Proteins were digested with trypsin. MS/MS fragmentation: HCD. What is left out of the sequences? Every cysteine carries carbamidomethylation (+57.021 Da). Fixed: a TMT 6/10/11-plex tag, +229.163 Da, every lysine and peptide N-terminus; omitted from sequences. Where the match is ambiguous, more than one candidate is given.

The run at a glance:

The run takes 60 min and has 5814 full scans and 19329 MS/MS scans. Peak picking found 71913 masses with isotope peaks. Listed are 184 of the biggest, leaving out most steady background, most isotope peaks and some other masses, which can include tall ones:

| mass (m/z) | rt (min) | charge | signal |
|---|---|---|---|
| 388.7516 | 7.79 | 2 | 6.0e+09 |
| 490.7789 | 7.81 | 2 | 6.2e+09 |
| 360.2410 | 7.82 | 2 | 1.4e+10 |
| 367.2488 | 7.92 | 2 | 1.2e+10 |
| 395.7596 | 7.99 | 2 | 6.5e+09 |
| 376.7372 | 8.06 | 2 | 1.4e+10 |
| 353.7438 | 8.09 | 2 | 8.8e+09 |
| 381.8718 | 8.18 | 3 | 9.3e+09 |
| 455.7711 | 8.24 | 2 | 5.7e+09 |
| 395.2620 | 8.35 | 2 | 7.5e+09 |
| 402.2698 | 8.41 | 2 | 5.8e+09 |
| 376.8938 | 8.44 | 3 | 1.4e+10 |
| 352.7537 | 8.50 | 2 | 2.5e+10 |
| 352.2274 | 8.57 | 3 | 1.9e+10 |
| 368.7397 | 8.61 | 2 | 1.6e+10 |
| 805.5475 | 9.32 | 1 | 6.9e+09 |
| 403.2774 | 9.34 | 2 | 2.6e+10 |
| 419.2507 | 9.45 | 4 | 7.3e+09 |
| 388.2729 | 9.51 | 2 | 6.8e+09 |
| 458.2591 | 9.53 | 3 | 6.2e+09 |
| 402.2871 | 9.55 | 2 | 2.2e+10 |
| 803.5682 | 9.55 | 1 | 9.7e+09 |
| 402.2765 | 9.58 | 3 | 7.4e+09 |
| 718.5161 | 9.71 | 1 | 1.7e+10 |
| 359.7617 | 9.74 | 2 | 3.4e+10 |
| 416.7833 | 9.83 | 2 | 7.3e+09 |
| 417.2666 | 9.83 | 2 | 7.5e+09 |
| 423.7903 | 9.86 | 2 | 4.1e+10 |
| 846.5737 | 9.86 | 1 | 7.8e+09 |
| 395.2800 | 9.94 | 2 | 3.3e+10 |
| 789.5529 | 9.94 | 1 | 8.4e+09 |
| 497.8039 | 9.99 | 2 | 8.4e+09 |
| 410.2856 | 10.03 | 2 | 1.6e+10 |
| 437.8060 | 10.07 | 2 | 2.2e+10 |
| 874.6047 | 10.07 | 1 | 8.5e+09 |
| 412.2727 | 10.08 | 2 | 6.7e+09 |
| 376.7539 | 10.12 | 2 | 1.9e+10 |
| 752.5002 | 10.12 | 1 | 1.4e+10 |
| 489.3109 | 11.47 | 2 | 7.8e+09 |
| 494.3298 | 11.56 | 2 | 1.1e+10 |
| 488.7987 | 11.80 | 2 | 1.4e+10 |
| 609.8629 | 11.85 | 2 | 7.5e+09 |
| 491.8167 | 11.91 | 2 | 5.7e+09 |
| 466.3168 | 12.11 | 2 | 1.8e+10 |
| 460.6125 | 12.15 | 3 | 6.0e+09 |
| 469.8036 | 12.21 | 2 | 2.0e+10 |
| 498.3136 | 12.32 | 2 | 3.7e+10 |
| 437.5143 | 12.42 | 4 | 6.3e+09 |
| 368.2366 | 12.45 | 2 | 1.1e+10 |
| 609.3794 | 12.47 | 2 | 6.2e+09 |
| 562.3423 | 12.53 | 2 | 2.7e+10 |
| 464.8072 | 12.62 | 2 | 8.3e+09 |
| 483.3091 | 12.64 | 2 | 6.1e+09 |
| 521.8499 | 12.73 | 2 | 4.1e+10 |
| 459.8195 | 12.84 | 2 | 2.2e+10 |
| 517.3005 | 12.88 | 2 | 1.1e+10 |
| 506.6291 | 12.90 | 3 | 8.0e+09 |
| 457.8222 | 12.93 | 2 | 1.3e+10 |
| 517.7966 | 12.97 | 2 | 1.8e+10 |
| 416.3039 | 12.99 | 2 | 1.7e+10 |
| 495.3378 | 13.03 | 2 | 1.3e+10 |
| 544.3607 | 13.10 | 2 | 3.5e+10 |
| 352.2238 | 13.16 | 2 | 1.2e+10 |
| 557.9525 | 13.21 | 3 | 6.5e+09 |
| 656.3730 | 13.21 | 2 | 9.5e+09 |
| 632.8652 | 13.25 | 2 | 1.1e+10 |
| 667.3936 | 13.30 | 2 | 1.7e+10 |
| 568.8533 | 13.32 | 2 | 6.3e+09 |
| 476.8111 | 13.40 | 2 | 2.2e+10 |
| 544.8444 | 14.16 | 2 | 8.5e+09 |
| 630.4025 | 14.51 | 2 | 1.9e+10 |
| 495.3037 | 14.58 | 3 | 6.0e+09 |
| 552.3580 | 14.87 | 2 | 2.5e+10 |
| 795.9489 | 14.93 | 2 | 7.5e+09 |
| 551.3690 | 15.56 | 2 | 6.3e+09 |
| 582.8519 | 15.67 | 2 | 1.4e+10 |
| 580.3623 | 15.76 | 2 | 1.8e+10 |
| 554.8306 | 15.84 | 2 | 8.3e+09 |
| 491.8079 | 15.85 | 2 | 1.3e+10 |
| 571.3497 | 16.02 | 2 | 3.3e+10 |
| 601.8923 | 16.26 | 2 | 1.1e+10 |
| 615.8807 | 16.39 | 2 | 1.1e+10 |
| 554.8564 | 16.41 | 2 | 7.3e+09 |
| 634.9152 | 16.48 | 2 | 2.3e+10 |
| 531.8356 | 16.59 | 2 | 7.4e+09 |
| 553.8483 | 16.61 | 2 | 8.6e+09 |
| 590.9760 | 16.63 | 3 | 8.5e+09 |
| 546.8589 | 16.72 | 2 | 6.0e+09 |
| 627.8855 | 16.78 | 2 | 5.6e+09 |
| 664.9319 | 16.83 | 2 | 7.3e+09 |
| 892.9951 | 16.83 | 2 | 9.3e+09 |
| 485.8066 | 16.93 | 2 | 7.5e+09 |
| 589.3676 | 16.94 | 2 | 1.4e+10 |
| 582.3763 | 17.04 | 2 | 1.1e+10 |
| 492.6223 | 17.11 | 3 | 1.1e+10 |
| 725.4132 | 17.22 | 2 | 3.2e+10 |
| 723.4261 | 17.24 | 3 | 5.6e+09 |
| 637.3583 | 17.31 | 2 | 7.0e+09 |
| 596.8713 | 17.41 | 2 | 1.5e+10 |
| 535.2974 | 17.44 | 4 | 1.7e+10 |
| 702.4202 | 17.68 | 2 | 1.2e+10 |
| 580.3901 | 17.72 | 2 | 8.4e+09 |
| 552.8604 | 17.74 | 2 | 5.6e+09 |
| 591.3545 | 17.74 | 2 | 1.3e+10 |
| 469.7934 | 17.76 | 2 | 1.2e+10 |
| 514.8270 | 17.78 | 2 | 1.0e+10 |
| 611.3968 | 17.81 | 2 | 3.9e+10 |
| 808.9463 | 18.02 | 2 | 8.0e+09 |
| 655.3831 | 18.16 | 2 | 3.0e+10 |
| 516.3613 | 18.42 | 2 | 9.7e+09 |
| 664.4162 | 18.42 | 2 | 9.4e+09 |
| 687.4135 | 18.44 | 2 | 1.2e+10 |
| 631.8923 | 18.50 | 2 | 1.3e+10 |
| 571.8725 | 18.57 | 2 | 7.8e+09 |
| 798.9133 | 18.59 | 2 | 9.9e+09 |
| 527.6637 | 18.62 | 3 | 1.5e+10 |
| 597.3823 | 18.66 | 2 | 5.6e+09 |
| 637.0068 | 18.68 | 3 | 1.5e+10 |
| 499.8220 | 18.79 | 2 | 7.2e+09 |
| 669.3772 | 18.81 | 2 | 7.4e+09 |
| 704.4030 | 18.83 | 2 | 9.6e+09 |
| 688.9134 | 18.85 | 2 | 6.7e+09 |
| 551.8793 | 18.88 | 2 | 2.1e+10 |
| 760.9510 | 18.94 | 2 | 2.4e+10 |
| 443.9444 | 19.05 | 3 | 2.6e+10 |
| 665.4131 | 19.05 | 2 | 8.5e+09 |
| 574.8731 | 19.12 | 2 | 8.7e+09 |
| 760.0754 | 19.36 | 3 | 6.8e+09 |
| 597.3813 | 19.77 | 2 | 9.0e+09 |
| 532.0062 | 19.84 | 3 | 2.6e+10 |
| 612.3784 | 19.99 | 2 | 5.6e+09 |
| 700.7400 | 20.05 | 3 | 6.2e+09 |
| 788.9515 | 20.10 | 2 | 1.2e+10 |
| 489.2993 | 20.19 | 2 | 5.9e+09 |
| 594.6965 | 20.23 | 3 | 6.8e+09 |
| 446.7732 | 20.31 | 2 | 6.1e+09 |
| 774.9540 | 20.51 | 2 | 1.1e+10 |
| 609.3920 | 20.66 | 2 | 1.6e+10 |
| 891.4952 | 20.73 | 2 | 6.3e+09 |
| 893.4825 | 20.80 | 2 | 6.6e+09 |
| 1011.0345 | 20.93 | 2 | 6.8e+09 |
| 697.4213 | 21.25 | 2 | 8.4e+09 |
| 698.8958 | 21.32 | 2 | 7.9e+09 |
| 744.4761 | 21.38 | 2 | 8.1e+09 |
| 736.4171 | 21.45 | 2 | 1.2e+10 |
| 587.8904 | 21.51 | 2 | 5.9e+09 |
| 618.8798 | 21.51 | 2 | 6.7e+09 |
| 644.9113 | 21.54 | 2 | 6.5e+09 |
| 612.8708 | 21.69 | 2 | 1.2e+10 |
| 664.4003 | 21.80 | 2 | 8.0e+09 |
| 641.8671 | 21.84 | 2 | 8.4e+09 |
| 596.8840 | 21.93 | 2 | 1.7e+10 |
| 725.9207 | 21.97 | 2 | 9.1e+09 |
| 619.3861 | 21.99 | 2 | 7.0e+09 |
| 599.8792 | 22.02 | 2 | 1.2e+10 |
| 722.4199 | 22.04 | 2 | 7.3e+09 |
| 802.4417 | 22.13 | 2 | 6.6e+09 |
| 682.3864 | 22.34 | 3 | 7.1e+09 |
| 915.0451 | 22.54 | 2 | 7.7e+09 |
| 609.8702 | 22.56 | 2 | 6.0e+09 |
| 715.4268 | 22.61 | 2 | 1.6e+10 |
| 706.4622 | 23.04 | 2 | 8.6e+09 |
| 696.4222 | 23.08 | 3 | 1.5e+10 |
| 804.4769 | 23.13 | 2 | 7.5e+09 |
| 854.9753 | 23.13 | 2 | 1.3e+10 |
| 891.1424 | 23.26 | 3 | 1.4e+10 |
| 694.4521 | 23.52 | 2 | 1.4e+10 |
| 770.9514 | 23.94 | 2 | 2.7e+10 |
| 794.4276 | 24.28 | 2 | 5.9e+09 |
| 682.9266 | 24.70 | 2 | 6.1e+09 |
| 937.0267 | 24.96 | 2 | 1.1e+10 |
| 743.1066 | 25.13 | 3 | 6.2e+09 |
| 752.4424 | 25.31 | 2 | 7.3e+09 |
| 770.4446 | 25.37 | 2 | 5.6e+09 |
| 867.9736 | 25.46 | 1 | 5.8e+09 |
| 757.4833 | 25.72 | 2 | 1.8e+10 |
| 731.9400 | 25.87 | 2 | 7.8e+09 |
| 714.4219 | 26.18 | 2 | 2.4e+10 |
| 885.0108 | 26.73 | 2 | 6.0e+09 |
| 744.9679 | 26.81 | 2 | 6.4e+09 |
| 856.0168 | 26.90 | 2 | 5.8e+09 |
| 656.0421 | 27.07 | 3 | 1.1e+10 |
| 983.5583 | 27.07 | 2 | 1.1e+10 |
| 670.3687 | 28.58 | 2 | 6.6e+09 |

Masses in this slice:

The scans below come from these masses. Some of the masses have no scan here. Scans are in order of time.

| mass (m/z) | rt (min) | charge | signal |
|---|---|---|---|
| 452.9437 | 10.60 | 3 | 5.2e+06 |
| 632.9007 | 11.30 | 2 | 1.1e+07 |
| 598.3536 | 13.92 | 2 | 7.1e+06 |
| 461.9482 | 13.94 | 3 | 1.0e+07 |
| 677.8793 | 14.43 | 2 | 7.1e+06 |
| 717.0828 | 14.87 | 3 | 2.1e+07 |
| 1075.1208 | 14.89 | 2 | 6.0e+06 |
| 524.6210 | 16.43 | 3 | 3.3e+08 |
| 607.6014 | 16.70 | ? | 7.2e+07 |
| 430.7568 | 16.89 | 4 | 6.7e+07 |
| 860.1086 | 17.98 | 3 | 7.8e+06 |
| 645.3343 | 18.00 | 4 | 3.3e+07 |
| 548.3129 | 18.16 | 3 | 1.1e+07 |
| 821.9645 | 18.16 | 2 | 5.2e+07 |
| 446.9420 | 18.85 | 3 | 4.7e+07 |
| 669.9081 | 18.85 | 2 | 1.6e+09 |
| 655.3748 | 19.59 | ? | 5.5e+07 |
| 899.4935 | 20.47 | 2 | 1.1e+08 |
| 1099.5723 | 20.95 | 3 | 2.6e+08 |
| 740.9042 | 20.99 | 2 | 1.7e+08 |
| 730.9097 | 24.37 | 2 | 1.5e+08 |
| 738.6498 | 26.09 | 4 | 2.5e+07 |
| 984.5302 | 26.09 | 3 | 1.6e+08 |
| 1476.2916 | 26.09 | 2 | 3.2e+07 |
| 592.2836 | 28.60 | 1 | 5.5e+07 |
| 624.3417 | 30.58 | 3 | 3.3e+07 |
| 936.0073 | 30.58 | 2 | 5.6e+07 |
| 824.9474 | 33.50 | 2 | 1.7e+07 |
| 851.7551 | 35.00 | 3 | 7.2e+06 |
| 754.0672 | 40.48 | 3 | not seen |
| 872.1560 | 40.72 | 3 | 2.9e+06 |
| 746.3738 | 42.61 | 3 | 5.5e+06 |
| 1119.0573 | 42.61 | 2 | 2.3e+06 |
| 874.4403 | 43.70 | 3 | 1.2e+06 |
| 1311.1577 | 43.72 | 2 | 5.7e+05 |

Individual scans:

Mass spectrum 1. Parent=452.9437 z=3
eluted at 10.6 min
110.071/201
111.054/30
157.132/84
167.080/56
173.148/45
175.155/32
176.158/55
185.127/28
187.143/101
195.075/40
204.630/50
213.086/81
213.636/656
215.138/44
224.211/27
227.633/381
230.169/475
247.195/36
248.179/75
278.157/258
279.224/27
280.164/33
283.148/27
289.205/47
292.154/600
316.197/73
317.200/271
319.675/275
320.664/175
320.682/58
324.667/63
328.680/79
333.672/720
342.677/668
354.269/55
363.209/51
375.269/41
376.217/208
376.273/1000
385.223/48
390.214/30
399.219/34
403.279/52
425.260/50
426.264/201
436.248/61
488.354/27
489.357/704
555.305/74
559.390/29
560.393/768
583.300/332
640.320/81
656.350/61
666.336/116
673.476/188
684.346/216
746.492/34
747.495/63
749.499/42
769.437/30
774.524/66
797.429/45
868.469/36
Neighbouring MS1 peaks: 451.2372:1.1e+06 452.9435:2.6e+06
Matches:
1. SHETLAIK 0.99
Peak identities:
- y1, 376.273
- y3, 560.393
- b4-H2O^2, 333.672
- y2, 489.357
- b4^2, 342.677
- b3^2, 292.154
- whole tag, 230.169
- b2^2, 227.633
- b3, 583.300
- b1, 317.200
- b4, 684.346
- a2, 426.264
- Imm-H, 110.071
- y4, 673.476
- b4-H2O, 666.336
- int. TL-CO, 187.143
- int. LA-CO, 157.132
- a3, 555.305
- y5, 774.524
- b2-H2O, 436.248
- a4, 656.350
- a1, 289.205
- b5, 797.429
- int. TL, 215.138
- b6, 868.469
- b5^2, 399.219
- a5, 769.437
- b5-H2O^2, 390.214
- int. LA, 185.127
- b3-H2O^2, 283.148

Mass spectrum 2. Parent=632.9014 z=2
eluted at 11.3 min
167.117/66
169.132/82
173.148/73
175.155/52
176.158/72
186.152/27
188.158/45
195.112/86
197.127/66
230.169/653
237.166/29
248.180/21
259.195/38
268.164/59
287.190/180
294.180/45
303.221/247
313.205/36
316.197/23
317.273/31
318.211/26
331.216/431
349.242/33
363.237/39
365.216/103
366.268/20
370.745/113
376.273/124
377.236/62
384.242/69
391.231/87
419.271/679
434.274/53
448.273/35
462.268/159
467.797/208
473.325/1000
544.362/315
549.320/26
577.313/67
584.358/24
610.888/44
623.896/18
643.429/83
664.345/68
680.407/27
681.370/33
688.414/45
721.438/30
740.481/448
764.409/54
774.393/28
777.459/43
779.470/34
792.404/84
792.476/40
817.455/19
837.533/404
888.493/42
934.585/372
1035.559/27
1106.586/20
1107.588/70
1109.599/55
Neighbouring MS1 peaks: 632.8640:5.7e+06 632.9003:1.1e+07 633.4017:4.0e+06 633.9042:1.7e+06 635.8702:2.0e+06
Matches:
1. TPPPVAPK 0.99
Peak identities:
- y2, 473.325
- y6^2, 419.271
- whole tag, 230.169
- y5, 740.481
- b1, 331.216
- y6, 837.533
- y7, 934.585
- y3, 544.362
- a1, 303.221
- y7^2, 467.797
- int. PPPVA, 462.268
- y1, 376.273
- y5^2, 370.745
- int. PPVA, 365.216
- int. PPPV, 391.231
- int. PP, 195.112
- y4, 643.429
- int. PV-CO, 169.132
- int. PP-CO, 167.117
- int. PV, 197.127
- int. PVA, 268.164
- int. PPV, 294.180
- b6, 792.476
- b5, 721.438
- precursor-H2O^2, 623.896

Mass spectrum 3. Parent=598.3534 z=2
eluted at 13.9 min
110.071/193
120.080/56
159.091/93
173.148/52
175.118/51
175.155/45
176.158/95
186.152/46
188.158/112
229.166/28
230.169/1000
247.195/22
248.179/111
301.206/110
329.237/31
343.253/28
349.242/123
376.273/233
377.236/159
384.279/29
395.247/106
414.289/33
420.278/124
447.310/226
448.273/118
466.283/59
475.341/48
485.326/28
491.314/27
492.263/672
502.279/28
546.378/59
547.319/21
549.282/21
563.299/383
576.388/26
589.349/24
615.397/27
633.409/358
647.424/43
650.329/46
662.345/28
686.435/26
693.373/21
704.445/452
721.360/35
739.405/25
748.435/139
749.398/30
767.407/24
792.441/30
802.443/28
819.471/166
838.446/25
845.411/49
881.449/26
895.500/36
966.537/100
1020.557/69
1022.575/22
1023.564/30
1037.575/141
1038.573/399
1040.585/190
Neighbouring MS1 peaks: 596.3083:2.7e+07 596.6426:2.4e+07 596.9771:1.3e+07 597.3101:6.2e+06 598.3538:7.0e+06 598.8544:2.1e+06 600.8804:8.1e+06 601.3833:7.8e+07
Matches:
1. FADSGLK 0.75
Peak identities:
- whole tag, 230.169
- b3, 563.299
- y4, 633.409
- y1, 376.273
- y6, 819.471
- b1, 377.236
- y5, 748.435
- a2, 420.278
- a1, 349.242
- b2, 448.273
- y3, 546.378
- Imm-F, 120.080
- b4, 650.329
- y6-NH3, 802.443
- y4-H2O, 615.397
- precursor-H2O^2, 589.349

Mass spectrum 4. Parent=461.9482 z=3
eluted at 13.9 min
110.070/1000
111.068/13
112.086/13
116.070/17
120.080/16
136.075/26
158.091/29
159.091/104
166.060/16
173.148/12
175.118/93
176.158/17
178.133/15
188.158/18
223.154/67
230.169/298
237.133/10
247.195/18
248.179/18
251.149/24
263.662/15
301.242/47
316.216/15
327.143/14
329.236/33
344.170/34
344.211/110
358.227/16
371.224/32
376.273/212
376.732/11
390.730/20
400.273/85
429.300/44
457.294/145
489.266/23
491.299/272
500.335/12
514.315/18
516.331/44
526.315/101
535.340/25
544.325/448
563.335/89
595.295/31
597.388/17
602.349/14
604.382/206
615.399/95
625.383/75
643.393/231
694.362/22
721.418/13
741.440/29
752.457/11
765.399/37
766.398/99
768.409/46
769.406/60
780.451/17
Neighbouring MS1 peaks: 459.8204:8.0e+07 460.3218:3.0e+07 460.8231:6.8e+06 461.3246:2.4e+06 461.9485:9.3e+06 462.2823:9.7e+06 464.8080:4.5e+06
Matches:
1. NLSVHIDK 0.99
Peak identities:
- Imm-H, 110.070
- b3, 544.325
- whole tag, 230.169
- y2, 491.299
- b4, 643.393
- y1, 376.273
- y3, 604.382
- b2, 457.294
- b1, 344.211
- b3-H2O, 526.315
- a4, 615.399
- b4-H2O, 625.383
- int. HI-CO, 223.154
- a3, 516.331
- a2, 429.300
- y4^2, 371.224
- y4, 741.440
- int. HI, 251.149
- b5^2, 390.730
- b5, 780.451
- a1, 316.216
- a5, 752.457
- int. VH, 237.133

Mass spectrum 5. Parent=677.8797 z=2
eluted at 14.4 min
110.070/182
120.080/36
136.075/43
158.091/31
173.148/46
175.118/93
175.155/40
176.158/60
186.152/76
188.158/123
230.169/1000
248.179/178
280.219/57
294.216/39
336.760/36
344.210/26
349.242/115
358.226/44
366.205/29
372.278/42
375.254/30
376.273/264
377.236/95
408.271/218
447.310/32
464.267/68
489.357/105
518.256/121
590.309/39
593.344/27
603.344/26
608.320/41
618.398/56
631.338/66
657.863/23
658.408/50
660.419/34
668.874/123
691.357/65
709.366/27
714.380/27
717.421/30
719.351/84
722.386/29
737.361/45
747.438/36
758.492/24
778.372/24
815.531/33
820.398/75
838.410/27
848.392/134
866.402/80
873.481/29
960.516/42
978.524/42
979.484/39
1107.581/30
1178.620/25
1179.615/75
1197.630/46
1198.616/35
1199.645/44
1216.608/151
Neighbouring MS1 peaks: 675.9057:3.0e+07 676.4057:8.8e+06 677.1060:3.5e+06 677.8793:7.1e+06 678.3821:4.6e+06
Matches:
1. NYTEELK 0.95
Peak identities:
- whole tag, 230.169
- y1, 376.273
- b5-H2O, 848.392
- precursor-H2O^2, 668.874
- y2, 489.357
- b4-H2O, 719.351
- b5, 866.402
- y3, 618.398
- b4, 737.361
- Imm-Y, 136.075
- b3, 608.320
- b3-H2O, 590.309
- b6, 979.484
- y4, 747.438
- a5, 838.410
- a4, 709.366
- b1, 344.210

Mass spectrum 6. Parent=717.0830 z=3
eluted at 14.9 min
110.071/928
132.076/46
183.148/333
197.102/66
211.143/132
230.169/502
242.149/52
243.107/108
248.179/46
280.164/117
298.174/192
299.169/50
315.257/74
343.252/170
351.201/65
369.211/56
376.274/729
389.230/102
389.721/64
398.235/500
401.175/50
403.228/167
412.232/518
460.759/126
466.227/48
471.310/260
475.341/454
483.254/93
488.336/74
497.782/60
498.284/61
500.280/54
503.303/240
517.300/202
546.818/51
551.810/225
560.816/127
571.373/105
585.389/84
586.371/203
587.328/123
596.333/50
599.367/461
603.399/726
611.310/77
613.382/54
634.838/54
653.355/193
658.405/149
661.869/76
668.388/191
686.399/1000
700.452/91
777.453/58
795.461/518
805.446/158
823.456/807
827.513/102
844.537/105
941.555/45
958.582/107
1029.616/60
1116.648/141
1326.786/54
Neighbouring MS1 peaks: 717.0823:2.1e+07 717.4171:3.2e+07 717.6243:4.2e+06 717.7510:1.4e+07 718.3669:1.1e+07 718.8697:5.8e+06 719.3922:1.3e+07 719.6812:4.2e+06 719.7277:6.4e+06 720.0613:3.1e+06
Matches:
1. LQQSHPLSANQIQVK 0.99
Peak identities:
- b4, 686.399
- Imm-H, 110.071
- b5, 823.456
- y1, 376.274
- y3, 603.399
- b5^2, 412.232
- a5, 795.461
- whole tag, 230.169
- b3, 599.367
- y2, 475.341
- int. PL-CO, 183.148
- b2, 471.310
- b8-H2O^2, 551.810
- y3-NH3, 586.371
- b7^2, 517.300
- b10^2, 653.355
- int. PLS, 298.174
- b4-H2O, 668.388
- b1, 343.252
- b5-H2O^2, 403.228
- b5-H2O, 805.446
- a4, 658.405
- y8, 1116.648
- int. PL, 211.143
- b8^2, 560.816
- b6^2, 460.759
- b9-H2O^2, 587.328
- int. PLS-H2O, 280.164
- int. NQ, 243.107
- y6, 958.582
- y5, 844.537
- a3, 571.373
- y5-NH3, 827.513
- int. PLSAN, 483.254
- y3-H2O, 585.389
- int. PLSANQ, 611.310
- a1, 315.257
- y7, 1029.616
- int. PLSA, 369.211
- y10, 1326.786
- int. QI, 242.149
- b9^2, 596.333
- int. SANQ, 401.175
- y6-NH3, 941.555

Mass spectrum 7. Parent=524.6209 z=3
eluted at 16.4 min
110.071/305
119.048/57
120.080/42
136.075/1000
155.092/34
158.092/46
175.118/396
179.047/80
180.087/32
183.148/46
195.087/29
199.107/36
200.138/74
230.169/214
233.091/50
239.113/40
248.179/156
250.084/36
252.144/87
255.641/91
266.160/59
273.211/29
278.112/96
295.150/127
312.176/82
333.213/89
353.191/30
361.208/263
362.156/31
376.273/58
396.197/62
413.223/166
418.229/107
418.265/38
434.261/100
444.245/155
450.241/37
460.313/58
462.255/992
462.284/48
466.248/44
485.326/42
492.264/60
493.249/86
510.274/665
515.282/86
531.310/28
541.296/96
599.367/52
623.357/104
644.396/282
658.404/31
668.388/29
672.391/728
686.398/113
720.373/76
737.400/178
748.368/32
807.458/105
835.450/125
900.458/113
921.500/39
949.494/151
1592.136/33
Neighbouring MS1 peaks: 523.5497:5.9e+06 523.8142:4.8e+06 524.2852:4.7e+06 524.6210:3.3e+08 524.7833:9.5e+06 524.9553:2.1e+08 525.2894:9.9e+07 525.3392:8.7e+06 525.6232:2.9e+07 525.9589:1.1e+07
Matches:
1. MTPLYNLPTHR 0.99
Peak identities:
- Imm-Y, 136.075
- b2, 462.255
- b4, 672.391
- y4, 510.274
- y1, 175.118
- Imm-H, 110.071
- a4, 644.396
- b1, 361.208
- whole tag, 230.169
- y6, 737.400
- y3, 413.223
- b2-H2O, 444.245
- b6, 949.494
- y2-NH3, 295.150
- b5, 835.450
- y7, 900.458
- a5, 807.458
- y5, 623.357
- a2, 434.261
- int. YN, 278.112
- b3-H2O, 541.296
- y4^2, 255.641
- a1, 333.213
- y4-NH3, 493.249
- y2, 312.176
- y6-NH3, 720.373
- y3-NH3, 396.197
- y4-H2O, 492.264
- y1-NH3, 158.092
- int. TH, 239.113
- a6, 921.500
- int. TP, 199.107
- a3, 531.310

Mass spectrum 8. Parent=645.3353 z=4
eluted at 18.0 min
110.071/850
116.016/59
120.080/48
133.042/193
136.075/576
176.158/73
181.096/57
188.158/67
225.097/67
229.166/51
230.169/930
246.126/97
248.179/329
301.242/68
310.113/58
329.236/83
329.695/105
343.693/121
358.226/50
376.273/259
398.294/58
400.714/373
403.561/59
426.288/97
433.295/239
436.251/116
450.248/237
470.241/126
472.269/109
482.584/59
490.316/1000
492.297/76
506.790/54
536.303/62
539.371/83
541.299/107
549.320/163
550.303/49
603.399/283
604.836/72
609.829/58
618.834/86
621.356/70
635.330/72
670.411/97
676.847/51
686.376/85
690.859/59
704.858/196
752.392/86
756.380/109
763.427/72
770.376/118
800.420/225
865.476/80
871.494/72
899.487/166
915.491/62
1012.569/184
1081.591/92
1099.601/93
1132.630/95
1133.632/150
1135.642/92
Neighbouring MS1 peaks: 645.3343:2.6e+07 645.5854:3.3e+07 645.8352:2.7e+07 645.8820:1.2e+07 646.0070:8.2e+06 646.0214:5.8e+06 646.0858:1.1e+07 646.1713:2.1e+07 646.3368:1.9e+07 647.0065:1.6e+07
Matches:
1. VYGHNVISHN[Deamidated]GMIYCLGGK 0.95
Peak identities:
- y3, 490.316
- whole tag, 230.169
- Imm-H, 110.071
- Imm-Y, 136.075
- b5^2, 400.714
- y4, 603.399
- y1, 376.273
- y2, 433.295
- b6^2, 450.248
- b5, 800.420
- b11^2, 704.858
- Imm-C(cam), 133.042
- b7, 1012.569
- b6, 899.487
- b3, 549.320
- b11^3, 470.241
- b4^2, 343.693
- b12^2, 770.376
- b8-H2O^2, 541.299
- b8, 1099.601
- b8-H2O, 1081.591
- b9^2, 618.834
- b4, 686.376
- b1, 329.236
- b2, 492.297
- y5, 763.427
- a6, 871.494
- a1, 301.242
- int. SH, 225.097
- int. HN[Deamidated]G, 310.113
- b9-H2O^2, 609.829
- b7^2, 506.790
- b8^2, 550.303

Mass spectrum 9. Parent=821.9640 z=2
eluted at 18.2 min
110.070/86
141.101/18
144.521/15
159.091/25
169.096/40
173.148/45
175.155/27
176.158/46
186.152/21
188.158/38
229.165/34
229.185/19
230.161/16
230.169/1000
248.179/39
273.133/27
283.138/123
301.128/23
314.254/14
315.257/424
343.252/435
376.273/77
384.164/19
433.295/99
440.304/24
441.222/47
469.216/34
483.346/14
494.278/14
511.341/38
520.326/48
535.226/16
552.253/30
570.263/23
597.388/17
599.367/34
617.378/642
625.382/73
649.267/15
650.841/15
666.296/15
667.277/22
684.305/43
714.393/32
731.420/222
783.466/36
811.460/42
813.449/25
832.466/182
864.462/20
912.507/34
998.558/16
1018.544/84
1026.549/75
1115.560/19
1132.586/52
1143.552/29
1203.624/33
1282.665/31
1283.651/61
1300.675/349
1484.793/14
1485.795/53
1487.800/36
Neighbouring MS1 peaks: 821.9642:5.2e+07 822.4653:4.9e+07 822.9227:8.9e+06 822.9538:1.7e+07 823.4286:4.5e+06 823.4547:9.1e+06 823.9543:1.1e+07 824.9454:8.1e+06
Matches:
1. IPANWTNPSGK 0.99
Peak identities:
- whole tag, 230.169
- y4, 617.378
- b1, 343.252
- a1, 315.257
- y10, 1300.675
- y5, 731.420
- y6, 832.466
- int. PAN, 283.138
- y2, 433.295
- y7, 1018.544
- y1, 376.273
- b7, 1026.549
- b4, 625.382
- y10-NH3, 1283.651
- y8, 1132.586
- y3, 520.326
- int. PANWTN, 684.305
- b5, 811.460
- int. PA, 169.096
- b3, 511.341
- a5, 783.466
- int. PANW, 469.216
- b6, 912.507
- y4-H2O, 599.367
- y9, 1203.624
- y5-NH3, 714.393
- y10-H2O, 1282.665
- int. NW-CO, 273.133
- Imm-W, 159.091
- precursor-NH3^2, 813.449
- b2, 440.304
- int. PANWT, 570.263
- int. NW, 301.128
- y8-NH3, 1115.560
- int. PA-CO, 141.101
- a4, 597.388
- a7, 998.558
- y10^2, 650.841
- a3, 483.346

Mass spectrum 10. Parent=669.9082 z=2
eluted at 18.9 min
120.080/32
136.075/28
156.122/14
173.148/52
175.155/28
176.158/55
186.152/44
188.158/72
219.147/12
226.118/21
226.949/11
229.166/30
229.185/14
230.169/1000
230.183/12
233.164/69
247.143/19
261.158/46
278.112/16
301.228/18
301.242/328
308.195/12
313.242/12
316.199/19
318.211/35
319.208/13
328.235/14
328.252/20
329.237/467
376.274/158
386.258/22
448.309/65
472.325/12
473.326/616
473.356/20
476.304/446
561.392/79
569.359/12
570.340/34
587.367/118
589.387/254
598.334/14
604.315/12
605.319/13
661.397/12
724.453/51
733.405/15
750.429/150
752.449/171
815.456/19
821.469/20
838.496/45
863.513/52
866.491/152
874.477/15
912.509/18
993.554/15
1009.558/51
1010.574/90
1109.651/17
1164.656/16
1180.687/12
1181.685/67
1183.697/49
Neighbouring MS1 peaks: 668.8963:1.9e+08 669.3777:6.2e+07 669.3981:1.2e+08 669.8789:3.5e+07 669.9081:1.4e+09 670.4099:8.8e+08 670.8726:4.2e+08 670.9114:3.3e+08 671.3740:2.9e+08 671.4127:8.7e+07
Matches:
1. VFIYNPK 0.99
Peak identities:
- whole tag, 230.169
- y2, 473.326
- b1, 329.237
- b2, 476.304
- a1, 301.242
- b3, 589.387
- b4, 752.449
- y1, 376.274
- b5, 866.491
- y4, 750.429
- y3, 587.367
- y6, 1010.574
- a3, 561.392
- int. FI-CO, 233.164
- a2, 448.309
- y5, 863.513
- a4, 724.453
- int. FI, 261.158
- a5, 838.496
- y3-NH3, 570.340
- Imm-F, 120.080
- Imm-Y, 136.075
- int. YN, 278.112
- y6-NH3, 993.554
- y4-NH3, 733.405
- y3-H2O, 569.359
- precursor-NH3^2, 661.397

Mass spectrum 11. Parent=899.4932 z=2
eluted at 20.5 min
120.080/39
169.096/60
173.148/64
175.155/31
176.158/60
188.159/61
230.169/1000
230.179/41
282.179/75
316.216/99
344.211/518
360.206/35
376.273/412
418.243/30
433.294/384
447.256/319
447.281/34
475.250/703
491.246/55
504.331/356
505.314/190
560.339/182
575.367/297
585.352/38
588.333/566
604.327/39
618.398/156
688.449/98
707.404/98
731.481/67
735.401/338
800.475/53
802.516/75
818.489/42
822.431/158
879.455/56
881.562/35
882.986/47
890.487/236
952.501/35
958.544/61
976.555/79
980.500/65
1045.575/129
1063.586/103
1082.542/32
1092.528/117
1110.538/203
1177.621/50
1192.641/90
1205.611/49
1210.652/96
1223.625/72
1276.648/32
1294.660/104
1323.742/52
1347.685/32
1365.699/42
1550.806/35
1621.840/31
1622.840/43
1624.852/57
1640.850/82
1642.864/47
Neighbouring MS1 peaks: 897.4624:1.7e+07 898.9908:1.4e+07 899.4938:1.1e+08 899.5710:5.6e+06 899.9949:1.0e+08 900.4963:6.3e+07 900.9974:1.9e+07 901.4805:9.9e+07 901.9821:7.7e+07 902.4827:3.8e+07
Matches:
1. NMLFSGTNISAGK 0.65
2. NMLFSGTNIASGK 0.10
Peak identities under the best match:
- whole tag, 230.169
- b2, 475.250
- b3, 588.333
- b1, 344.211
- y1, 376.273
- y2, 433.294
- y3, 504.331
- b4, 735.401
- a2, 447.256
- precursor-H2O^2, 890.487
- a3, 560.339
- b5, 822.431
- y9-H2O, 1045.575
- b10, 1294.660
- y9, 1063.586
- a1, 316.216
- a4, 707.404
- y10, 1210.652
- y10-H2O, 1192.641
- y8, 976.555
- b7, 980.500
- y8-H2O, 958.544
- b6, 879.455
- y6-H2O, 800.475
- y11, 1323.742
- y6, 818.489
- b11, 1365.699
- Imm-F, 120.080
- a7, 952.501
- b10-H2O, 1276.648
- b11-H2O, 1347.685

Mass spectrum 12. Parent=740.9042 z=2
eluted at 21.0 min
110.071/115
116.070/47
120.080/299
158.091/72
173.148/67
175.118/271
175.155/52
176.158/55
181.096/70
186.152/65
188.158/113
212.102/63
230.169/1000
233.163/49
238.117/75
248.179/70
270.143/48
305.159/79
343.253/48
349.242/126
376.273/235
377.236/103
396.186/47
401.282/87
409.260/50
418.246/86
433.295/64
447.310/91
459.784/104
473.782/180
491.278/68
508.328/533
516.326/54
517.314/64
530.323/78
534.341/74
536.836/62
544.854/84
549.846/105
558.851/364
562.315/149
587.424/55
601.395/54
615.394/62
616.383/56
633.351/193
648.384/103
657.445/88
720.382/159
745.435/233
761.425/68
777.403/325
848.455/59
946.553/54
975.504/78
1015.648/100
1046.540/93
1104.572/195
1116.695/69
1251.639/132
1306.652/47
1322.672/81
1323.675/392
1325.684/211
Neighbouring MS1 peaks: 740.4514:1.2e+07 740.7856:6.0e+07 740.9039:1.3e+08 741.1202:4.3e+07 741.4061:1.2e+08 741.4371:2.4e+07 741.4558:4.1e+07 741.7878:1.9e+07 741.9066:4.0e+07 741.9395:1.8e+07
Matches:
1. FGGAASGPTALFR 0.99
Peak identities:
- whole tag, 230.169
- b7, 777.403
- Imm-F, 120.080
- y1, 175.118
- y12, 1104.572
- b5, 633.351
- b6, 720.382
- b4, 562.315
- a1, 349.242
- b1, 377.236
- b10, 1046.540
- y3-NH3, 418.246
- y2-NH3, 305.159
- b9, 975.504
- y1-NH3, 158.091
- y7, 761.425
- b3, 491.278
- y8, 848.455
- int. PTA, 270.143

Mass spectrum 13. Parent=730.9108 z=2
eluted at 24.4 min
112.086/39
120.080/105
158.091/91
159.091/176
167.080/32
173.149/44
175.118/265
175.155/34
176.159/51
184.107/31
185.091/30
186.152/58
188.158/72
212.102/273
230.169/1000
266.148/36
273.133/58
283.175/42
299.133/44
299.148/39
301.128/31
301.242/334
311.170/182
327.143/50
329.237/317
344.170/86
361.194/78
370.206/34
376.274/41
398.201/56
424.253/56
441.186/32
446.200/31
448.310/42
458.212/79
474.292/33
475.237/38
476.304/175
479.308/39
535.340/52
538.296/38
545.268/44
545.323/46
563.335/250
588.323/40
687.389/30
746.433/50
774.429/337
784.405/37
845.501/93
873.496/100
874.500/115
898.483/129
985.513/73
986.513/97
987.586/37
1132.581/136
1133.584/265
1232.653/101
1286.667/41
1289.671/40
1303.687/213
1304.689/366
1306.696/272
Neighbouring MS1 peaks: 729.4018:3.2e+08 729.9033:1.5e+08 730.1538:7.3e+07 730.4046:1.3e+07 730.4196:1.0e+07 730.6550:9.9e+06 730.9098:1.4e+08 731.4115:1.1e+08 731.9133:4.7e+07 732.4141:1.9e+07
Matches:
1. VFSPNVLNWR 0.99
Peak identities:
- whole tag, 230.169
- b5, 774.429
- a1, 301.242
- b1, 329.237
- int. PN, 212.102
- y1, 175.118
- b3, 563.335
- int. PNV, 311.170
- Imm-W, 159.091
- b2, 476.304
- y9, 1132.581
- y7, 898.483
- Imm-F, 120.080
- b6, 873.496
- a6, 845.501
- y1-NH3, 158.091
- y2-NH3, 344.170
- y3-NH3, 458.212
- y2, 361.194
- y8, 985.513
- int. NW-CO, 273.133
- int. PNVL, 424.253
- int. SPNV, 398.201
- a3, 535.340
- a5, 746.433
- b3-H2O, 545.323
- int. SPN, 299.133
- a2, 448.310
- y4, 588.323
- Imm-R-NH3, 112.086
- int. PNVLN, 538.296
- y3, 475.237
- y6-NH3, 784.405
- int. SP-H2O, 167.080
- int. PN-CO, 184.107
- int. NW, 301.128
- int. FSPN, 446.200
- int. SP, 185.091
- y5, 687.389

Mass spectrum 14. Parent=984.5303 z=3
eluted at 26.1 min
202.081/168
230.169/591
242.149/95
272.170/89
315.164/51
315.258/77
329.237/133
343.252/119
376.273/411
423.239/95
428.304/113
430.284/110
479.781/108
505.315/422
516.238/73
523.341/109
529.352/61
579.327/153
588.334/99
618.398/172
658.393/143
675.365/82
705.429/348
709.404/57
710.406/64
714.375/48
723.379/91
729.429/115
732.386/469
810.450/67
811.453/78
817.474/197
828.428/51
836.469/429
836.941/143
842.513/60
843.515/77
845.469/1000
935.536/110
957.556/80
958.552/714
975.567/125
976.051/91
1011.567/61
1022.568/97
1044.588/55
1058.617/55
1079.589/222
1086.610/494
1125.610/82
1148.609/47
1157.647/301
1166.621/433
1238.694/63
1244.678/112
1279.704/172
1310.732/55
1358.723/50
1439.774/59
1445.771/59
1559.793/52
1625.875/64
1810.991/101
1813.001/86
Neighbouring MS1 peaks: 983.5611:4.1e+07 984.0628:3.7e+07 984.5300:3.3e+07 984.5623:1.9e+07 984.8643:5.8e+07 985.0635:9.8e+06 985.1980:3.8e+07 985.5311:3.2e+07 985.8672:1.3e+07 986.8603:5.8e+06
Matches:
1. VVCSGLLQASNSNLISGSVMSIEK 0.99
Peak identities:
- b6, 845.469
- b7, 958.552
- whole tag, 230.169
- b8, 1086.610
- b5, 732.386
- y9, 1166.621
- y5, 836.469
- y2, 505.315
- y1, 376.273
- y4, 705.429
- b9, 1157.647
- y8, 1079.589
- a6, 817.474
- y3, 618.398
- y10, 1279.704
- int. SN, 202.081
- b1, 329.237
- b2, 428.304
- b10, 1244.678
- y6, 935.536
- b3, 588.334
- y7, 1022.568
- int. LQ, 242.149
- b4, 675.365
- a8, 1058.617
- b13, 1559.793
- int. SNL, 315.164
- b11, 1358.723
- b5-H2O, 714.375
- y9-H2O, 1148.609
Likely also present: LSVEALNSLTGEFK, 2+, precursor 983.56. Ions: b2 430.284, y2 523.341, b3 529.352, b4 658.393, y4 709.404, b5 729.429, y5 810.450, b6 842.513

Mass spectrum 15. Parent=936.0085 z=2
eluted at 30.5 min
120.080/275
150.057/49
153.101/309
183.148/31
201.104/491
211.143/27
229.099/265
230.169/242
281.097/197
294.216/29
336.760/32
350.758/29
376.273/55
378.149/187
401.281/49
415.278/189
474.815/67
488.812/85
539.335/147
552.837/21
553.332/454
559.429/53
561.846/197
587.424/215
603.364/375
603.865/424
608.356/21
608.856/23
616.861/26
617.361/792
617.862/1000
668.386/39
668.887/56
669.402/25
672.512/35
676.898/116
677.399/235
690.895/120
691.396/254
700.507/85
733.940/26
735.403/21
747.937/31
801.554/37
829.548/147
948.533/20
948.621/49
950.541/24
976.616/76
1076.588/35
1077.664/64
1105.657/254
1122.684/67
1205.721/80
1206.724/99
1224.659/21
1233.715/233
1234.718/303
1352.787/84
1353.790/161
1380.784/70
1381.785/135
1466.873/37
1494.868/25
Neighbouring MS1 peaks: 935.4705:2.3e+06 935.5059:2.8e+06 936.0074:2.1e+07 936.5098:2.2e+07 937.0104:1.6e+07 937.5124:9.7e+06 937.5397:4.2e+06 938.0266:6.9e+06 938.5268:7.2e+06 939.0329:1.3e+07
Matches:
1. KIEFEQFLPMM 0.99
Peak identities:
- b6^2 13C, 617.862
- b6^2, 617.361
- b5^2, 553.332
- b6 13C, 1234.718
- Imm-F, 120.080
- b5, 1105.657
- whole tag, 230.169
- b6, 1233.715
- b1, 587.424
- y2, 281.097
- y3, 378.149
- b3, 829.548
- b7^2, 690.895
- a6 13C, 1206.724
- b2, 700.507
- a7, 1352.787
- a6, 1205.721
- b4, 976.616
- b7, 1380.784
- a5, 1077.664
- a1, 559.429
- y1, 150.057
- a4, 948.621
- a3, 801.554
- a2, 672.512
- b6-H2O^2 13C, 608.856
- b6-H2O^2, 608.356

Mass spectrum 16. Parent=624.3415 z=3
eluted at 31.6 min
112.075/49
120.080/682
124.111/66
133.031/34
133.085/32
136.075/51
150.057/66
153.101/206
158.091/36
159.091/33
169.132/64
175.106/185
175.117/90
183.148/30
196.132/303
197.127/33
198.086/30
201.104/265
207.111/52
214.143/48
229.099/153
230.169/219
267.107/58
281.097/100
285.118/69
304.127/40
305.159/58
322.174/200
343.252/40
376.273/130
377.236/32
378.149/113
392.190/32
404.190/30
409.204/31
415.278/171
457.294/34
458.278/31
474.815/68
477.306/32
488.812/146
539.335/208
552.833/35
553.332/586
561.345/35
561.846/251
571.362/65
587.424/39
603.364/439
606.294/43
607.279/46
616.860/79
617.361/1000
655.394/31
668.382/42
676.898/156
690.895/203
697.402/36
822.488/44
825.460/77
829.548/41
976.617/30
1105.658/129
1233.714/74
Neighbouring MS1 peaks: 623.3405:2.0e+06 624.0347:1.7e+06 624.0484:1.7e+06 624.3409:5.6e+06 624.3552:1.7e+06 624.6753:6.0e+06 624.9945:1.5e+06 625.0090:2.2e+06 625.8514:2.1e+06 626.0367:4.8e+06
The same neutral mass as scan 15, at another charge. Shared peaks include that scan's b5, b5^2, b6, b6^2, b7^2, y1, y2 and y3.
Matches:
1. KIEFEQFLPMM 0.99
Peak identities:
- b6^2, 617.361
- Imm-F, 120.080
- b5^2, 553.332
- int. PM-CO, 201.104
- whole tag, 230.169
- b7^2, 690.895
- b3^2, 415.278
- int. PM, 229.099
- b4^2, 488.812
- b5, 1105.658
- y3, 378.149
- y2, 281.097
- b6, 1233.714
- y1, 150.057
- b3, 829.548
- b1, 587.424
- b4, 976.617

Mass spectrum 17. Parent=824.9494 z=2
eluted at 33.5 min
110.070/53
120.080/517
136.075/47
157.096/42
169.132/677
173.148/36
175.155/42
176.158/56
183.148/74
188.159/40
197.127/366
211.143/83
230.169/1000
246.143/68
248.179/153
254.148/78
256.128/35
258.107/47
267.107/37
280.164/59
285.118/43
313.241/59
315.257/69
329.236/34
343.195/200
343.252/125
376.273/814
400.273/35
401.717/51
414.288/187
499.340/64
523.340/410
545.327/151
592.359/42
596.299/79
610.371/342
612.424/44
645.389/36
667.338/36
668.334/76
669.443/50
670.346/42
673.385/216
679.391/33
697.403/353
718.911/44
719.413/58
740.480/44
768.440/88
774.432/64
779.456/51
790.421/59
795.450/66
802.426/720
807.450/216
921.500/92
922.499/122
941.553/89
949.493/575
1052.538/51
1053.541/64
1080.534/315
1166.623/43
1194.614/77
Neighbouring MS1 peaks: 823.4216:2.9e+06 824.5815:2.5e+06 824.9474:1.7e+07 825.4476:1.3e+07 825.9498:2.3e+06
Matches:
1. LAMQEFMILPVGA 0.99
Peak identities:
- whole tag, 230.169
- b5, 802.426
- b6, 949.493
- Imm-F, 120.080
- b7, 1080.534
- b4, 673.385
- y4, 343.195
- b2, 414.288
- b3, 545.327
- b1, 343.252
- a6, 921.500
- int. PVG, 254.148
- a1, 315.257
- y3, 246.143
- a7 13C, 1053.541
- a5, 774.432
- a7, 1052.538
- a4, 645.389

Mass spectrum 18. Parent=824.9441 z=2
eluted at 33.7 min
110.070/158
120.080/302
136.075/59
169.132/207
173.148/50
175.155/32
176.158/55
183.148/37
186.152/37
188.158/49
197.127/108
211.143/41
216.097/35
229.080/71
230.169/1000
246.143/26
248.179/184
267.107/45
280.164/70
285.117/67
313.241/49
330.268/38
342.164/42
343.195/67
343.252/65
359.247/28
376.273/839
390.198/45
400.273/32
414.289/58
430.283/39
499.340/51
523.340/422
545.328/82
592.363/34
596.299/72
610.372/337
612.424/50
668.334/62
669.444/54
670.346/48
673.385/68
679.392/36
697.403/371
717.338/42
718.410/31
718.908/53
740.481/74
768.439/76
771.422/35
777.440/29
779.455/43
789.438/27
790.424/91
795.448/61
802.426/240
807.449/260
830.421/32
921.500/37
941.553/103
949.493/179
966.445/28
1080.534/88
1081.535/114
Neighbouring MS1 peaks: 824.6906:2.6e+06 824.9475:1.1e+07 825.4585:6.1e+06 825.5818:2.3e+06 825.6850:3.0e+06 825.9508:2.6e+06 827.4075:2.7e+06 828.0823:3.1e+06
The same precursor as scan 17 and at about the same time. The peaks in common include scan 17's b2, b3, b4, b5, b6, b7, y3 and y4.
Matches:
1. LAMQEFMILPVGA 0.90
Peak identities:
- whole tag, 230.169
- Imm-F, 120.080
- b5, 802.426
- b6, 949.493
- b7 13C, 1081.535
- b7, 1080.534
- b3, 545.328
- b4, 673.385
- y4, 343.195
- b1, 343.252
- b2, 414.289
- a6, 921.500
- y3, 246.143

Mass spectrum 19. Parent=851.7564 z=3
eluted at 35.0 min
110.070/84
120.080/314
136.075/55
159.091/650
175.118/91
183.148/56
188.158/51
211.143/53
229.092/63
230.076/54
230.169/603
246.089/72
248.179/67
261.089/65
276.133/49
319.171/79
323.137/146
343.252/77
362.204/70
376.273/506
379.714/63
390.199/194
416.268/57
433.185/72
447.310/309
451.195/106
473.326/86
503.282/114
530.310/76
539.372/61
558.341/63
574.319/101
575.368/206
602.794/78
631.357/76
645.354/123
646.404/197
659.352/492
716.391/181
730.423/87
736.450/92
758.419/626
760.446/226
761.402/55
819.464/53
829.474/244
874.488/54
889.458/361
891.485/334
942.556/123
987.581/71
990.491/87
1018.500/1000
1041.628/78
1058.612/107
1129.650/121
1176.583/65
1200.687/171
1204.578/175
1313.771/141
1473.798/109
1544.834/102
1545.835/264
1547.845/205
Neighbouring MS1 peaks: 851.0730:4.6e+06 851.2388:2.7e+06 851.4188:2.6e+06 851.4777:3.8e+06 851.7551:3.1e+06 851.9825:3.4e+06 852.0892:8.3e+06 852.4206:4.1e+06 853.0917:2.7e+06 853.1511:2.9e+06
Matches:
1. SVNEVMEWMNNVMNAQAK 0.99
Peak identities:
- b7, 1018.500
- Imm-W, 159.091
- b5, 758.419
- whole tag, 230.169
- y1, 376.273
- b4, 659.352
- b6, 889.458
- y6, 891.485
- y2, 447.310
- y5, 760.446
- y3, 575.368
- y4, 646.404
- b8, 1204.578
- a5, 730.423
- b3, 530.310
- a4, 631.357
- int. MN, 246.089
- int. ME, 261.089
- a8, 1176.583
- y3-NH3, 558.341
- int. NN, 229.092
- b2, 416.268

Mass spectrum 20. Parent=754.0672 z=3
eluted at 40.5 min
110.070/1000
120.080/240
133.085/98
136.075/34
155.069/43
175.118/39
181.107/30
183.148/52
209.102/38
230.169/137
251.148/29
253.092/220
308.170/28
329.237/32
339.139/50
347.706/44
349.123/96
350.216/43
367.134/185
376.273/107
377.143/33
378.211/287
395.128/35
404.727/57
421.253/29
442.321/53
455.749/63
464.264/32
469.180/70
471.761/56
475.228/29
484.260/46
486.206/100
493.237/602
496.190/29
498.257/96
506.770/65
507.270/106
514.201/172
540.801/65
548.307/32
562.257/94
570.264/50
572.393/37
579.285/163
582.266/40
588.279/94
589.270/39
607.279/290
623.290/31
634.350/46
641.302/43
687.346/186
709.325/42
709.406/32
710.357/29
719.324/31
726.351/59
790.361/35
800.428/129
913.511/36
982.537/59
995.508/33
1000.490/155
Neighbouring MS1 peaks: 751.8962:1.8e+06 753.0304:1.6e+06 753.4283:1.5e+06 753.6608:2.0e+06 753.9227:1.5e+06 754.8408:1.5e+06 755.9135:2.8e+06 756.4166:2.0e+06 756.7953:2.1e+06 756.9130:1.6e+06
Matches:
1. QDDVLISFLPLAHMFER 0.99
Peak identities:
- Imm-H, 110.070
- Imm-F, 120.080
- b4, 687.346
- y8, 1000.490
- whole tag, 230.169
- b5, 800.428
- b3, 588.279
- b7-H2O, 982.537
- b3-H2O, 570.264
- y4, 582.266
- y1, 175.118
- b6, 913.511
- y6, 790.361
- y5, 719.324

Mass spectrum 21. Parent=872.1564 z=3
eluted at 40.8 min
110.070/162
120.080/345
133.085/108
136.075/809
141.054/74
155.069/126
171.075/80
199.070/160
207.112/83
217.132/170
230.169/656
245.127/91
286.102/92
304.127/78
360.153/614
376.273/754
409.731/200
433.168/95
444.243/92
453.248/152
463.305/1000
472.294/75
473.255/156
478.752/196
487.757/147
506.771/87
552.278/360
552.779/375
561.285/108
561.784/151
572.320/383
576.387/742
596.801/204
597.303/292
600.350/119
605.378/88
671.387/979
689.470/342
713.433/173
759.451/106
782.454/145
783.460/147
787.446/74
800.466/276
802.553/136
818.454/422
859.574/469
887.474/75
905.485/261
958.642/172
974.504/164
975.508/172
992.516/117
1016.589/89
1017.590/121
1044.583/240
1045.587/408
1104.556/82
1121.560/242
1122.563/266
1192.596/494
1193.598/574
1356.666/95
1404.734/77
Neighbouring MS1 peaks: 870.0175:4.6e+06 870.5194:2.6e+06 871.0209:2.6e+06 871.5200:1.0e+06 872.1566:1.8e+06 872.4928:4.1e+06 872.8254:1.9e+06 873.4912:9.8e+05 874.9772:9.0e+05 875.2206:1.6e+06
Matches:
1. QDVVFSSEAYSTLVGLLLSK 0.99
Peak identities:
- y2, 463.305
- b4, 671.387
- Imm-Y, 136.075
- y1, 376.273
- y3, 576.387
- whole tag, 230.169
- b9 13C, 1193.598
- b9, 1192.596
- y6, 859.574
- b5, 818.454
- b3, 572.320
- Imm-F, 120.080
- y4, 689.470
- b8 13C, 1122.563
- b6, 905.485
- b8, 1121.560
- y7, 958.642
- b7-H2O 13C, 975.508
- b7-H2O, 974.504
- b2, 473.255
- y5, 802.553
- b7, 992.516
- b6-H2O, 887.474

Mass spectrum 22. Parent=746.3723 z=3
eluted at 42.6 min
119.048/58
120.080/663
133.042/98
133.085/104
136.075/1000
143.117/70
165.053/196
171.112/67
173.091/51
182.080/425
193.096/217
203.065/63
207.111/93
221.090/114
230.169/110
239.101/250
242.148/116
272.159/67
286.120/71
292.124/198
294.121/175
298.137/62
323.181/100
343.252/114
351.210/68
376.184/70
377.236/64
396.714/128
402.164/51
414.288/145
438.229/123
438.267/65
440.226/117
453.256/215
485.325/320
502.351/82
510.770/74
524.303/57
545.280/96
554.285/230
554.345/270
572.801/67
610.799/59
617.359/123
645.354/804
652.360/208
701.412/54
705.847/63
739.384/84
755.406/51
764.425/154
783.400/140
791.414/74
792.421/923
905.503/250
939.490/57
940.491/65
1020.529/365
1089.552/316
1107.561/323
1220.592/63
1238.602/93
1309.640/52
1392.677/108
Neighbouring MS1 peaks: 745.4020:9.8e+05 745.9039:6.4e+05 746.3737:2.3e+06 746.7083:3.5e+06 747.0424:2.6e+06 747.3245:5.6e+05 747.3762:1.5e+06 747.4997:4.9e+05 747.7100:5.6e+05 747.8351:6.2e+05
Matches:
1. LAACFLDSMATLGLAAYGY 0.99
Peak identities:
- Imm-Y, 136.075
- b5, 792.421
- b4, 645.354
- Imm-F, 120.080
- y1, 182.080
- b7, 1020.529
- b8, 1107.561
- b3, 485.325
- b8-H2O, 1089.552
- y2, 239.101
- b6, 905.503
- int. AYG, 292.124
- a5, 764.425
- b2, 414.288
- a4, 617.359
- int. GLA, 242.148
- b1, 343.252
- y2-H2O, 221.090
- whole tag, 230.169
- b11-H2O, 1392.677
- Imm-C(cam), 133.042
- b9, 1238.602
- int. LG-CO, 143.117
- int. FLD, 376.184
- int. LG, 171.112
- int. TLG, 272.159
- int. DS, 203.065
- b9-H2O, 1220.592
- b10, 1309.640
- y3, 402.164
- int. AT, 173.091

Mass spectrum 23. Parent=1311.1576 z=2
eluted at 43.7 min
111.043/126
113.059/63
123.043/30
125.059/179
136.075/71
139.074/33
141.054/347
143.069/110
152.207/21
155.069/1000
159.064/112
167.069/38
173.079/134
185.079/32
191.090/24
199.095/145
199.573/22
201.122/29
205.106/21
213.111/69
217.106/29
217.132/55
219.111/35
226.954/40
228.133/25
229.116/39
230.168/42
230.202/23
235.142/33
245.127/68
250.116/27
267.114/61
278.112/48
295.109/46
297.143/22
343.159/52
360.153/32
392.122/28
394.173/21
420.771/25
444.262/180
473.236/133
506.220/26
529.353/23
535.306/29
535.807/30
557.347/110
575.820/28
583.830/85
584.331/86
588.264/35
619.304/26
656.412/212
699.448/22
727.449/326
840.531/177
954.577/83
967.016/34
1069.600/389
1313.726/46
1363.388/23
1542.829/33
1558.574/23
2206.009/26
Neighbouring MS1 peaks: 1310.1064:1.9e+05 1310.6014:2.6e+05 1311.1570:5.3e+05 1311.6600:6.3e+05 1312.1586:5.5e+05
Matches:
1. VDIVAINDPFIDLNYMVYMF 0.90
Peak identities:
- b8, 1069.600
- b5, 727.449
- b4, 656.412
- b2, 444.262
- b6, 840.531
- int. DPFI, 473.236
- b3, 557.347
- b7, 954.577
- Imm-Y, 136.075
- int. IND, 343.159
- b10, 1313.726
- whole tag, 230.168
- int. DPF, 360.153
- int. DLNY, 506.220
- a3, 529.353
- int. YMV, 394.173

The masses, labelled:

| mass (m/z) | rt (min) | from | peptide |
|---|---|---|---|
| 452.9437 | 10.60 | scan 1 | SHETLAIK |
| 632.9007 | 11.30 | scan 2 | TPPPVAPK |
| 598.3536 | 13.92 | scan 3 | FADSGLK (uncertain) |
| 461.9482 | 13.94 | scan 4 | NLSVHIDK |
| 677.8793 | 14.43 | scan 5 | NYTEELK |
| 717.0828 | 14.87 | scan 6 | LQQSHPLSANQIQVK |
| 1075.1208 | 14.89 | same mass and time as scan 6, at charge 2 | LQQSHPLSANQIQVK |
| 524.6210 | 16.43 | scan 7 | MTPLYNLPTHR |
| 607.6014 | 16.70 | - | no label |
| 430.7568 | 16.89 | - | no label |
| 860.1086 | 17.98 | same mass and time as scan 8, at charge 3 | VYGHNVISHN[Deamidated]GMIYCLGGK |
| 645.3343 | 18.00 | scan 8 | VYGHNVISHN[Deamidated]GMIYCLGGK |
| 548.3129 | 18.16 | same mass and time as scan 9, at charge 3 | IPANWTNPSGK |
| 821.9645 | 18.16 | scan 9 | IPANWTNPSGK |
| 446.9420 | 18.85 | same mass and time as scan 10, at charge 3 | VFIYNPK |
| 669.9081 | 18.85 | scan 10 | VFIYNPK |
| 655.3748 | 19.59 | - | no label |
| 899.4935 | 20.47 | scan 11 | NMLFSGTNISAGK (uncertain) |
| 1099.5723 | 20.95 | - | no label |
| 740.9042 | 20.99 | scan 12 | FGGAASGPTALFR |
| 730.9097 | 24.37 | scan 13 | VFSPNVLNWR |
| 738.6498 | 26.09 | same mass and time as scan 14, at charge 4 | VVCSGLLQASNSNLISGSVMSIEK |
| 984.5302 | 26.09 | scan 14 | VVCSGLLQASNSNLISGSVMSIEK |
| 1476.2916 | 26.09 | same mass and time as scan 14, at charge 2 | VVCSGLLQASNSNLISGSVMSIEK |
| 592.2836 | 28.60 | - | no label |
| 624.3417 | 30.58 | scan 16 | KIEFEQFLPMM |
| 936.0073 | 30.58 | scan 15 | KIEFEQFLPMM |
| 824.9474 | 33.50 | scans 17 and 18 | LAMQEFMILPVGA |
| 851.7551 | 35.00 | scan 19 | SVNEVMEWMNNVMNAQAK |
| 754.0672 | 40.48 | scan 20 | QDDVLISFLPLAHMFER |
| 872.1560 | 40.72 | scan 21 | QDVVFSSEAYSTLVGLLLSK |
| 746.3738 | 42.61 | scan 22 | LAACFLDSMATLGLAAYGY |
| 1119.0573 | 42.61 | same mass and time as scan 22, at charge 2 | LAACFLDSMATLGLAAYGY |
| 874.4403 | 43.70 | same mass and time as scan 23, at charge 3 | VDIVAINDPFIDLNYMVYMF |
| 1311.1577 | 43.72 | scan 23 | VDIVAINDPFIDLNYMVYMF |